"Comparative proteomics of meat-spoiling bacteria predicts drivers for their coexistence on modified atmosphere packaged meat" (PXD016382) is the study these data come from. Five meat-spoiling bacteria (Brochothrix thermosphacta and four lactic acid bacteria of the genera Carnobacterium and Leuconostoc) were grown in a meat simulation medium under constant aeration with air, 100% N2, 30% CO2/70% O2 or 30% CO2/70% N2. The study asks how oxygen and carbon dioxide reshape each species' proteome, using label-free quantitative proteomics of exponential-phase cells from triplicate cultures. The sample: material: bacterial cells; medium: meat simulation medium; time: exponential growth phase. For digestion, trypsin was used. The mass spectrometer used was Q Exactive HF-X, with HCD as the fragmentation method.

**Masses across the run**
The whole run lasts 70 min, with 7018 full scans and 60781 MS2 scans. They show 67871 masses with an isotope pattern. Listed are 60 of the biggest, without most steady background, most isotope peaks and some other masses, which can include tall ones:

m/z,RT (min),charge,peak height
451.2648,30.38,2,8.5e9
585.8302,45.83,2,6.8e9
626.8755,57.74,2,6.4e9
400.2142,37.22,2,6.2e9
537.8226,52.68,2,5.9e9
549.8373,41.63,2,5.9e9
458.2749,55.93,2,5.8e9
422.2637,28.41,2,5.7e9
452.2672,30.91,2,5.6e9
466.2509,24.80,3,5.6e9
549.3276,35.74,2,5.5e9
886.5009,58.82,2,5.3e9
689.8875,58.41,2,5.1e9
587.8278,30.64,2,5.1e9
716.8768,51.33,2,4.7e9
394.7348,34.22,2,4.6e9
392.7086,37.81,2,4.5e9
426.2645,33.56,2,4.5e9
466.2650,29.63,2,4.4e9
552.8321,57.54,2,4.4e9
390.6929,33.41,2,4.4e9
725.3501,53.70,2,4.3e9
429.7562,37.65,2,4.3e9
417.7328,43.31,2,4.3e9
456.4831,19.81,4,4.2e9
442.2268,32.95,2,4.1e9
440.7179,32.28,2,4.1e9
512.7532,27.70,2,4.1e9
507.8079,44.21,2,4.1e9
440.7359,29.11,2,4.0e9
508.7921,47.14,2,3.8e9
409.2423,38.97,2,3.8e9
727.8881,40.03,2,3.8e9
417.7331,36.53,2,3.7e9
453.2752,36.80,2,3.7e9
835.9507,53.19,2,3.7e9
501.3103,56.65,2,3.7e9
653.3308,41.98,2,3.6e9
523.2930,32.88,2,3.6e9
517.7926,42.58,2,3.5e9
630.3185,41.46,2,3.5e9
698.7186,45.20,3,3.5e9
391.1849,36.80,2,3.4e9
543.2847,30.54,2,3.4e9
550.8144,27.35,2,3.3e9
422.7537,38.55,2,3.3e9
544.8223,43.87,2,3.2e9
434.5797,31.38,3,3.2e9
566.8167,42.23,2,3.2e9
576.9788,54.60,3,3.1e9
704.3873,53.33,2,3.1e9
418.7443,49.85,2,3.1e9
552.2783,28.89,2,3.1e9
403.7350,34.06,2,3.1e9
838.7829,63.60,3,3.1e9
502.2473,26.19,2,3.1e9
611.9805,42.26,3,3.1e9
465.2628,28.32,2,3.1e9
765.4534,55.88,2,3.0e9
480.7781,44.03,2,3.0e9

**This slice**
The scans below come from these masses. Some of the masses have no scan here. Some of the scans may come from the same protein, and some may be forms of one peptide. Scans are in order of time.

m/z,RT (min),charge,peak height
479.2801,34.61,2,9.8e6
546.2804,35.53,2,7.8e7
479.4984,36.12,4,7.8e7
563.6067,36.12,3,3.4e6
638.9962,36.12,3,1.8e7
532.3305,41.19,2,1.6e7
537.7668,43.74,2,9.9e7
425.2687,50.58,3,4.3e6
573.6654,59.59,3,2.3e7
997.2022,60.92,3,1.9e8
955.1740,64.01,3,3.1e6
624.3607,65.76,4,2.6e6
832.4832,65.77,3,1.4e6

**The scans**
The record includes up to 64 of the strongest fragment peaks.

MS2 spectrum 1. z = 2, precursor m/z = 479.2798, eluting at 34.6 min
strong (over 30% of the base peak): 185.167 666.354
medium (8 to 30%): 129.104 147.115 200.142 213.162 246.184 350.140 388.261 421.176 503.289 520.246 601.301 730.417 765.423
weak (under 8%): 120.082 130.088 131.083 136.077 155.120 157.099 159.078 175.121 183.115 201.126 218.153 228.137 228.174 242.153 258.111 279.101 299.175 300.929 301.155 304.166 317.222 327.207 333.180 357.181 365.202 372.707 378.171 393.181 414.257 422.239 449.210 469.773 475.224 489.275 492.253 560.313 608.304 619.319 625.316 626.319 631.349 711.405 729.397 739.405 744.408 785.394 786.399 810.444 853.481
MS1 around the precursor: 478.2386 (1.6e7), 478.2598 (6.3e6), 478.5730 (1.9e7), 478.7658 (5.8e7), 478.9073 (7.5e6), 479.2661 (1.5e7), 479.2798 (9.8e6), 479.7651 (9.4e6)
Proposed peptide: NLVAAGVADK (prob. 0.90)
Protein: S-adenosylmethionine synthase (metK, A0AB35G1F3)
Ions assigned: {"y1-H2O": 129.104, "a2": 200.142, "y1": 147.115, "y8": 730.417, "y7": 631.349, "b2": 228.137, "y1-NH3": 130.088, "b3": 327.207, "y6": 560.313, "y3": 333.180, "y5": 489.275}

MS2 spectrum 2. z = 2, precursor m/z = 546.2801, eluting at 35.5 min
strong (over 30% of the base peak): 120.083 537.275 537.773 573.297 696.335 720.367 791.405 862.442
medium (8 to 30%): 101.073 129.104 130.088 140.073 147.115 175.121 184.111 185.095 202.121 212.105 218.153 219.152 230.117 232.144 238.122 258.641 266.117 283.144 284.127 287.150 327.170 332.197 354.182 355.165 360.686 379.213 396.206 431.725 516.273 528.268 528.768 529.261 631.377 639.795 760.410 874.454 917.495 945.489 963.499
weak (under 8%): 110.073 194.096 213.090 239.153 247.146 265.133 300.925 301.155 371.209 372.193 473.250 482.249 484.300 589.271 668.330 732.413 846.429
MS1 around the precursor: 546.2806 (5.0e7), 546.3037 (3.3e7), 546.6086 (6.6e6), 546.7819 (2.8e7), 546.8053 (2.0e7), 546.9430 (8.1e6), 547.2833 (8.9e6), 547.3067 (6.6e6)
Proposed peptide: QTAAFGHFGR (prob. 0.99)
Protein: S-adenosylmethionine synthase (metK, A0AB35G1F3)
Ions assigned: {"p-H2O^2 iso1": 537.773, "p-H2O^2": 537.275, "y5": 573.297, "y8": 862.442, "y6": 720.367, "y7": 791.405, "imm. F": 120.083, "b4-NH3": 355.165, "y3": 379.213, "b2-H2O": 212.105, "y4": 516.273, "b2": 230.117, "b3-NH3": 284.127, "y6^2": 360.686, "y2": 232.144, "y9": 963.499, "y9-H2O": 945.489, "y7^2": 396.206, "y1": 175.121, "b4-H2O": 354.182, "b3-H2O": 283.144, "a2": 202.121, "y8^2": 431.725, "a1": 101.073, "y5^2": 287.150, "b3": 301.155, "imm. H": 110.073, "b2-NH3": 213.090, "b4": 372.193, "y9^2": 482.249}
Apparently also in the isolation window: VRDLFENAK [z=2] - y1 147.115, y2 218.153, y3 332.197, b3 371.209, b6 760.410, b7 874.454

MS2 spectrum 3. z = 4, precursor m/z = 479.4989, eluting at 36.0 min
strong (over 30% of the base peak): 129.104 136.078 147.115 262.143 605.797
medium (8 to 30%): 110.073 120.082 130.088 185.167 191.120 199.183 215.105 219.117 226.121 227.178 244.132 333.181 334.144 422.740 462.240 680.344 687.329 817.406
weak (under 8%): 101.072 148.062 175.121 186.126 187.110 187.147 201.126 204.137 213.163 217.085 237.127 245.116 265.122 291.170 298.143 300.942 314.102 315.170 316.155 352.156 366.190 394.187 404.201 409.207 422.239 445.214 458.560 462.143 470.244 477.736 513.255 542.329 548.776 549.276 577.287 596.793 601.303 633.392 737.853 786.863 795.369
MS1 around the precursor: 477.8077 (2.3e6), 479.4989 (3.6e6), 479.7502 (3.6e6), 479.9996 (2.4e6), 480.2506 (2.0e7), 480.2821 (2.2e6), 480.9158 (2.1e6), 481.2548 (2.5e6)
Proposed peptide: IIVDTYGGAAHHGGGAFSGK (prob. 0.99)
Protein: S-adenosylmethionine synthase (metK, A0AB35G1F3)
Ions assigned: {"imm. Y": 136.078, "y1": 147.115, "y1-H2O": 129.104, "y14^2": 605.797, "a2": 199.183, "imm. F": 120.082, "internal AF": 219.117, "y1-NH3": 130.088, "b2": 227.178, "internal IV-CO": 185.167, "y9": 817.406, "y8": 680.344, "imm. H": 110.073, "internal AF-CO": 191.120, "y15^2": 687.329, "internal VD": 215.105, "y17^2": 795.369, "y3": 291.170, "y13^2": 577.287, "y2": 204.137, "y19^3": 601.303, "y16^2": 737.853, "internal VDT": 316.155, "y12^3": 366.190, "y2-NH3": 187.110, "internal TY-CO": 237.127, "internal IV": 213.163, "y10^2": 477.736, "internal VDT-H2O": 298.143, "y9^2": 409.207, "internal DT": 217.085, "y14-H2O^2": 596.793, "b5": 542.329, "y2-H2O": 186.126, "y6-NH3": 549.276, "y12^2": 548.776, "y11^2": 513.255, "y17-NH3^2": 786.863, "internal TY": 265.122, "y14^3": 404.201, "y15^3": 458.560}

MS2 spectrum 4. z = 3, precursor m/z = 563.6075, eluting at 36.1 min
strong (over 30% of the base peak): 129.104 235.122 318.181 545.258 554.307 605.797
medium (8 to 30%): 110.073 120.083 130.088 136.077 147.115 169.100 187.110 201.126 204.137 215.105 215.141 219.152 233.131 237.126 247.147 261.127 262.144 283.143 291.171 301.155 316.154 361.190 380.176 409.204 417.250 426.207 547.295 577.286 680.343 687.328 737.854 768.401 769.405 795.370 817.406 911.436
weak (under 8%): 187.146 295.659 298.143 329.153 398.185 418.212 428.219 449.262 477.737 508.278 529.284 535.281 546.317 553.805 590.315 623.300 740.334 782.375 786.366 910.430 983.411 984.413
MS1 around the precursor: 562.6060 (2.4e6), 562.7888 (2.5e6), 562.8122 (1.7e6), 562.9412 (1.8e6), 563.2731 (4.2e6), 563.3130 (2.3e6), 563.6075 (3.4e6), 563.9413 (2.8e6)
Against scan 3, the neutral mass is about 226.17 Da lighter. The two peak together, so the shorter may have broken off the longer in the ion source. Shared peaks include scan 3's y9, y9^2, y10^2, y13^2, y14^2, y15^2, y16^2 and y17^2.
Proposed peptide: VDTYGGAAHHGGGAFSGK (prob. 0.99)
Protein: S-adenosylmethionine synthase (metK, A0AB35G1F3)
Ions assigned: {"y1-H2O": 129.104, "y14^2": 605.797, "b2": 215.105, "a2": 187.110, "y2": 204.137, "y1": 147.115, "imm. H": 110.073, "y16^2": 737.854, "imm. F": 120.083, "y15^2": 687.328, "y17^2": 795.370, "imm. Y": 136.077, "y8": 680.343, "y9": 817.406, "y1-NH3": 130.088, "y3": 291.171, "b3": 316.154, "y13^2": 577.286, "y9^2": 409.204, "y17-H2O^2": 786.366, "b3-H2O": 298.143, "y10^2": 477.737}

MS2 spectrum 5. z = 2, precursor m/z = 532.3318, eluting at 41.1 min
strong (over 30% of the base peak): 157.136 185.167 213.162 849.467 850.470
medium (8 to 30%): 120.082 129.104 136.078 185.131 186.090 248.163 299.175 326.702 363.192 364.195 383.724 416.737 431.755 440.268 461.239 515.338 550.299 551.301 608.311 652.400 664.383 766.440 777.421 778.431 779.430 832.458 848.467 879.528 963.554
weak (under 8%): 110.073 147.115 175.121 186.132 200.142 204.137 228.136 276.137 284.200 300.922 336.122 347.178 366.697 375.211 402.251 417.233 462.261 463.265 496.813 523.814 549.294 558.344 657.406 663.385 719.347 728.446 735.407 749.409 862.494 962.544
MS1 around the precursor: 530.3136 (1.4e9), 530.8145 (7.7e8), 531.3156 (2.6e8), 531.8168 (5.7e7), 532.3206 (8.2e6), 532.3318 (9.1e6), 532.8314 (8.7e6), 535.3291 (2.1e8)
Proposed peptide: AIINHLNLR (prob. 0.99)
Protein: S-adenosylmethionine synthase (metK, A0AB35G1F3)
Ions assigned: {"a2": 157.136, "y6": 766.440, "b2": 185.131, "y7": 879.528, "y7^2": 440.268, "y4": 515.338, "y5": 652.400, "y6^2": 383.724, "y5^2": 326.702, "y7-NH3^2": 431.755, "y3": 402.251, "p-NH3^2": 523.814, "imm. H": 110.073, "y8^2": 496.813, "y1": 175.121, "y6-NH3^2": 375.211, "y7-NH3": 862.494, "y6-NH3": 749.409, "b2 iso1": 186.132}

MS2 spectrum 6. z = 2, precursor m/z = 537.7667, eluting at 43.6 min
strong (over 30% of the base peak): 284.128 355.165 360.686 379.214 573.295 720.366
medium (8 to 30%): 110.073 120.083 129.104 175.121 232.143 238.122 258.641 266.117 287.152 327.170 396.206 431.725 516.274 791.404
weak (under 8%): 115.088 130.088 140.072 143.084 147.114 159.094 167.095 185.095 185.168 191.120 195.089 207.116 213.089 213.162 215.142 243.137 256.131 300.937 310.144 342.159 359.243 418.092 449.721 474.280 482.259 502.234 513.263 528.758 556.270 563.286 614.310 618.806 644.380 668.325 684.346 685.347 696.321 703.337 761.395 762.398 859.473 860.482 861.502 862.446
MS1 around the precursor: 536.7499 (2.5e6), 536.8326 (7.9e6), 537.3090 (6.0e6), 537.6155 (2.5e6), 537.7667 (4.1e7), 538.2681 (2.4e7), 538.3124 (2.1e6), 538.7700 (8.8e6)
Relative to scan 2, this peptide measures about 17.03 Da lighter. Shared peaks include scan 2's y5, y5^2, y6, y6^2, y7, y7^2, y8 and y8^2. Shifted by that mass: that scan's b2 to 213.089, b3 to 284.128, b4 to 355.165.
Proposed peptide: (pyro)-QTAAFGHFGR (prob. 0.99)
Protein: S-adenosylmethionine synthase (metK, A0AB35G1F3)
Ions assigned: {"y5": 573.295, "y6": 720.366, "b4": 355.165, "y3": 379.214, "b3": 284.128, "y6^2": 360.686, "b3-H2O": 266.117, "a4": 327.170, "y4": 516.274, "y7^2": 396.206, "y2": 232.143, "imm. F": 120.083, "y7": 791.404, "y5^2": 287.152, "imm. H": 110.073, "y1": 175.121, "y8^2": 431.725, "b7": 696.321, "p-H2O^2": 528.758, "a7": 668.325, "internal FGH": 342.159, "internal GH-CO": 167.095, "y8": 862.446, "y5-NH3": 556.270, "internal GH": 195.089, "b5": 502.234, "y6-NH3": 703.337, "b2": 213.089, "a2": 185.095, "a3": 256.131, "internal AA-CO": 115.088, "internal AA": 143.084}

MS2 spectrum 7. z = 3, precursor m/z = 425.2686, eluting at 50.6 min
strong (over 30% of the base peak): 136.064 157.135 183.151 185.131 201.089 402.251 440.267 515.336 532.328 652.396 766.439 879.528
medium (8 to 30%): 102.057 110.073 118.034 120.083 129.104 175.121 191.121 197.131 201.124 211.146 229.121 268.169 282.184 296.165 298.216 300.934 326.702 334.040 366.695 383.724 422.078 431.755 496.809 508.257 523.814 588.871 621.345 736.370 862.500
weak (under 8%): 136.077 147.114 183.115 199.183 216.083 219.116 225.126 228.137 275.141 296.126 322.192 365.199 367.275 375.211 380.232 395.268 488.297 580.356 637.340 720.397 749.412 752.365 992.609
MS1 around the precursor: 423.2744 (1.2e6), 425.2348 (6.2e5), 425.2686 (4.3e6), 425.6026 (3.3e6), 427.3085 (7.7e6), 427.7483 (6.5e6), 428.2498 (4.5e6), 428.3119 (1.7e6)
Relative to scan 5, this peptide measures about 210.13 Da heavier. Shared peaks include that scan's y4, y5, y5^2, y6, y6^2, y7, y7^2 and y8^2. Shifted by that mass: scan 5's b2 to 395.268 (b4 here).
Proposed peptide: PLAIINHLNLR (prob. 0.99)
Protein: S-adenosylmethionine synthase (metK, A0AB35G1F3)
Ions assigned: {"a2": 183.151, "y9^2": 532.328, "y6": 766.439, "y4": 515.336, "internal LA-CO": 157.135, "internal LA": 185.131, "y7": 879.528, "y7^2": 440.267, "y3": 402.251, "y5": 652.396, "b2": 211.146, "imm. H": 110.073, "y10^2": 588.871, "y8^2": 496.809, "y6^2": 383.724, "y1": 175.121, "b3": 282.184, "y5^2": 326.702, "y9-NH3^2": 523.814, "internal LAI": 298.216, "y7-NH3^2": 431.755, "y7-NH3": 862.500, "y6-NH3": 749.412, "internal IN": 228.137, "y6-NH3^2": 375.211, "b4": 395.268, "y10-NH3^2": 580.356, "y8": 992.609, "a4": 367.275, "internal INH": 365.199, "y8-NH3^2": 488.297, "b7^2": 380.232}

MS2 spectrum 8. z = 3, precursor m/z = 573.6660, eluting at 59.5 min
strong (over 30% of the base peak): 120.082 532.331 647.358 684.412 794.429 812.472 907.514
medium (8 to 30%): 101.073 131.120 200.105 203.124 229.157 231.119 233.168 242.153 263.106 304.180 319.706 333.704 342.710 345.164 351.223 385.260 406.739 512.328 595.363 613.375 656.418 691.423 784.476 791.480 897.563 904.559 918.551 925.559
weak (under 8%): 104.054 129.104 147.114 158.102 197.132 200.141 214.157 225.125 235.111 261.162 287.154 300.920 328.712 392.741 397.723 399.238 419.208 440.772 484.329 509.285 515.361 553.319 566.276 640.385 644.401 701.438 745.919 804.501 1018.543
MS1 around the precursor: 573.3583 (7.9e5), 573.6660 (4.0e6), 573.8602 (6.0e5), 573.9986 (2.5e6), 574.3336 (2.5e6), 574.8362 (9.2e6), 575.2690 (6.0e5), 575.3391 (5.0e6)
Proposed peptide: IREITAQLFDFRPL (prob. 0.99)
Protein: S-adenosylmethionine synthase (metK, A0AB35G1F3)
Ions assigned: {"y4": 532.331, "b7": 812.472, "y6": 794.429, "y5": 647.358, "imm. F": 120.082, "b6": 684.412, "y7": 907.514, "b5": 613.375, "b8": 925.559, "internal QL": 242.153, "a8": 897.563, "imm. Q": 101.073, "y2": 229.157, "a7": 784.476, "b5-H2O": 595.363, "b6-H2O^2": 333.704, "internal AQ": 200.105, "b4": 512.328, "b6^2": 342.710, "y3": 385.260, "internal LF-CO": 233.168, "internal FR": 304.180, "b7^2": 406.739, "a6": 656.418, "internal FD": 263.106, "internal FDFR": 566.276, "internal FD-CO": 235.111, "y8-H2O^2": 509.285, "internal DFR": 419.208, "y8-NH3": 1018.543, "b12^2": 745.919, "a4": 484.329, "b3": 399.238, "internal LF": 261.162, "internal QL-CO": 214.157}

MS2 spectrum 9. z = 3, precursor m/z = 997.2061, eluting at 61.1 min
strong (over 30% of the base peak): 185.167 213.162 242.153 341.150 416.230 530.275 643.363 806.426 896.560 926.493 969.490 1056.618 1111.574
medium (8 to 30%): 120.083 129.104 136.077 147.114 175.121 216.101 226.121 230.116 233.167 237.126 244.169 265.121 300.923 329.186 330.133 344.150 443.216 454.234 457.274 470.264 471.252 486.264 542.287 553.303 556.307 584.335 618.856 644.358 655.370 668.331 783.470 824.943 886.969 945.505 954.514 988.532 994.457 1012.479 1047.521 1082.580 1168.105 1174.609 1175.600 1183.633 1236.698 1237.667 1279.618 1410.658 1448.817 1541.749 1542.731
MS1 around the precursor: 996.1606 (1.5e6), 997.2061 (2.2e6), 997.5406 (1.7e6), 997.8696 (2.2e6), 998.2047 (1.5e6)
Proposed peptide: KLVIDDVLPQDLVDENTIYYINPSGR (prob. 0.90)
Protein: S-adenosylmethionine synthase (metK, A0AB35G1F3)
Ions assigned: {"y8": 969.490, "b8": 896.560, "y5": 530.275, "y4": 416.230, "y7": 806.426, "internal PQD": 341.150, "internal LV": 213.162, "internal LV-CO": 185.167, "y6": 643.363, "y9": 1082.580, "b7": 783.470, "internal VIDD": 443.216, "internal LPQD": 454.234, "internal PQDLV": 553.303, "imm. Y": 136.077, "internal PQDLVD": 668.331, "y13": 1541.749, "y10": 1183.633, "b11^2": 618.856, "b11": 1236.698, "b17^2": 954.514, "y1": 175.121, "y18^2": 1047.521, "internal DDV": 330.133, "internal NTI": 329.186, "b17-H2O^2": 945.505, "internal IDD": 344.150, "internal PQ": 226.121, "internal NT": 216.101}

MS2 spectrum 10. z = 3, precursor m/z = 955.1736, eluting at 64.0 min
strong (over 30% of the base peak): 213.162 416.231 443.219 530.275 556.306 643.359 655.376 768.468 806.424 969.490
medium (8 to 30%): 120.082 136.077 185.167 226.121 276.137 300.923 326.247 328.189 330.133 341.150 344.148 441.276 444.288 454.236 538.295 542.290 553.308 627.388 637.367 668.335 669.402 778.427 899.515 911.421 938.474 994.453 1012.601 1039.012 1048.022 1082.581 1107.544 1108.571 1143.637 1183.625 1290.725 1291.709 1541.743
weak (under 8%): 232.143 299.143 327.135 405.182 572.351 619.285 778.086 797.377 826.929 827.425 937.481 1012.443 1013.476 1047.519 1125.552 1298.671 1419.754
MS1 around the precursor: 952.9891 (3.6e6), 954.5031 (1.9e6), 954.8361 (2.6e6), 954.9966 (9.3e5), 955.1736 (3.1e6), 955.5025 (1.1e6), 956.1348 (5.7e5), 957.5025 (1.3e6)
Proposed peptide: LVIDDVLPQDLVDENTIYYINPSGR as its M+2 isotope (prob. 0.98)
Protein: S-adenosylmethionine synthase (metK, A0AB35G1F3)
Ions assigned: {"y8": 969.490, "y5": 530.275, "y7": 806.424, "y4": 416.231, "b6": 655.376, "y6": 643.359, "b5": 556.306, "b2": 213.162, "internal VIDD": 443.219, "a2": 185.167, "internal PQD": 341.150, "internal LPQD": 454.236, "y9": 1082.581, "imm. Y": 136.077, "internal IYYI": 553.308, "internal PQDLVD": 668.335, "y18-NH3^2": 1039.012, "y18^2 iso1": 1048.022, "b4": 441.276, "internal IDD": 344.148, "internal VID": 328.189, "b5-H2O": 538.295, "b3": 326.247, "y13": 1541.743, "internal DDV": 330.133, "y10": 1183.625, "internal PQ": 226.121, "b6-H2O": 637.367, "internal YY": 327.135, "y2": 232.143, "y18^2": 1047.519, "internal YY-CO": 299.143}

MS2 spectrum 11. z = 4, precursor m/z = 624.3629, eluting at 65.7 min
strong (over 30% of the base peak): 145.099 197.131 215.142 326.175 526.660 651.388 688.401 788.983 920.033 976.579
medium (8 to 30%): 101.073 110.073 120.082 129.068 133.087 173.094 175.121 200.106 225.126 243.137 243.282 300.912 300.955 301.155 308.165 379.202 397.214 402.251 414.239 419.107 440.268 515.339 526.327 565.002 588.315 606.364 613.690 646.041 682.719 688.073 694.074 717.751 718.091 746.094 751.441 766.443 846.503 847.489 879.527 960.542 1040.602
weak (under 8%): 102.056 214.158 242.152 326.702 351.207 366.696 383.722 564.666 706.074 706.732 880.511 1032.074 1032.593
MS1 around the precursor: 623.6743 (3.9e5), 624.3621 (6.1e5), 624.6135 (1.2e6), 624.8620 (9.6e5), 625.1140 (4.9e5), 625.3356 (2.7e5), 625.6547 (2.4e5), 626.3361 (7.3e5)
Relative to scan 7, this peptide measures about 1220.64 Da heavier. Shared peaks include scan 7's y1, y3, y4, y5^2, y6, y6^2, y7 and y7^2.
Proposed peptide: EITAQLFDFRPLAIINHLNLR (prob. 0.99)
Protein: S-adenosylmethionine synthase (metK, A0AB35G1F3)
Ions assigned: {"a2": 215.142, "y15^2": 920.033, "y16^2": 976.579, "b3-H2O": 326.175, "internal TA-CO": 145.099, "y16^3": 651.388, "y13^3 iso1": 526.660, "y13^2": 788.983, "y15^3": 613.690, "y13^3": 526.327, "imm. Q": 101.073, "y6": 766.443, "internal TA": 173.094, "internal TAQ": 301.155, "y14^2": 846.503, "internal AQ": 200.106, "y4": 515.339, "y18^3 iso1": 718.091, "b2": 243.137, "b2-H2O": 225.126, "y19^3": 751.441, "imm. H": 110.073, "imm. F": 120.082, "y17^3": 694.074, "y7^2": 440.268, "y17^2": 1040.602, "b4-H2O": 397.214, "y3": 402.251, "y14^3 iso1": 565.002, "y1": 175.121, "y18^3": 717.751, "y7": 879.527, "internal ITAQ": 414.239, "internal QL-CO": 214.158, "y6^2": 383.722, "y14^3": 564.666, "y5^2": 326.702, "a1": 102.056, "internal QL": 242.152}

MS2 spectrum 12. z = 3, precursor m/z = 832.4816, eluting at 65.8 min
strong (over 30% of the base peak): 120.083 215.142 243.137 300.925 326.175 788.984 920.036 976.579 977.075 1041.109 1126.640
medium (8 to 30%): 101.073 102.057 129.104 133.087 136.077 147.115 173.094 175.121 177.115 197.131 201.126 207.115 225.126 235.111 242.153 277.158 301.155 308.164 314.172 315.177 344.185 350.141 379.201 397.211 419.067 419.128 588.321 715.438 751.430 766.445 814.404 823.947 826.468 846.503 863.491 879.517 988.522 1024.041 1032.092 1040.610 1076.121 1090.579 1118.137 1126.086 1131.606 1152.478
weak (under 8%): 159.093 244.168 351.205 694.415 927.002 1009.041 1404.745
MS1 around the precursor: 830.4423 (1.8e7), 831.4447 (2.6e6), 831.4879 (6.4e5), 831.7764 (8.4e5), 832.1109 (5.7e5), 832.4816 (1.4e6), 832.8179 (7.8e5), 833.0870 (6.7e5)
Proposed peptide: EITAQLFDFRPLAIINHLNLR as its M+1 isotope (prob. 0.99)
Protein: S-adenosylmethionine synthase (metK, A0AB35G1F3)
Ions assigned: {"a2": 215.142, "y16^2 iso1": 977.075, "y13^2": 788.984, "b2": 243.137, "y17^2 iso1": 1041.109, "y15^2": 920.036, "y16^2": 976.579, "y19^2": 1126.640, "imm. F": 120.083, "b3-H2O": 326.175, "y17^2": 1040.610, "y18^2": 1076.121, "y14^2": 846.503, "p-NH3^3": 826.468, "y19^3": 751.430, "b4-H2O": 397.211, "imm. Q": 101.073, "internal TA": 173.094, "y19-NH3^2": 1118.137, "a1": 102.057, "internal QL": 242.153, "b3": 344.185, "y17-NH3^2": 1032.092, "internal TAQ": 301.155, "b2-H2O": 225.126, "y6": 766.445, "y7": 879.517, "y12^2": 715.438, "y1": 175.121}

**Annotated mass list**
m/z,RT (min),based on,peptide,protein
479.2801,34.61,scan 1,NLVAAGVADK,metK
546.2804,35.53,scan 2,QTAAFGHFGR,metK
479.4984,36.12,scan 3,IIVDTYGGAAHHGGGAFSGK,metK
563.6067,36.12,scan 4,VDTYGGAAHHGGGAFSGK,metK
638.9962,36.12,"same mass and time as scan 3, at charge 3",IIVDTYGGAAHHGGGAFSGK,metK
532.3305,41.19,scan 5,AIINHLNLR,metK
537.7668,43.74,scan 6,(pyro)-QTAAFGHFGR,metK
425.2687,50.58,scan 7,PLAIINHLNLR,metK
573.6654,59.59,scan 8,IREITAQLFDFRPL,metK
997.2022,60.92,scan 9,KLVIDDVLPQDLVDENTIYYINPSGR,metK
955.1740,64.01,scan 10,LVIDDVLPQDLVDENTIYYINPSGR as its M+2 isotope,metK
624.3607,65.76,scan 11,EITAQLFDFRPLAIINHLNLR,metK
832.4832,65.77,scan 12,EITAQLFDFRPLAIINHLNLR as its M+1 isotope,metK

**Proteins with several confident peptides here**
- Scans 1, 2, 3, 4, 5, 6, 7, 8, 9, 10, 11 and 12: 10 peptides of S-adenosylmethionine synthase (metK, A0AB35G1F3). These scans cover residues 207-232, 249-268, 287-296, 328-350 and 356-365 of its 385 residues.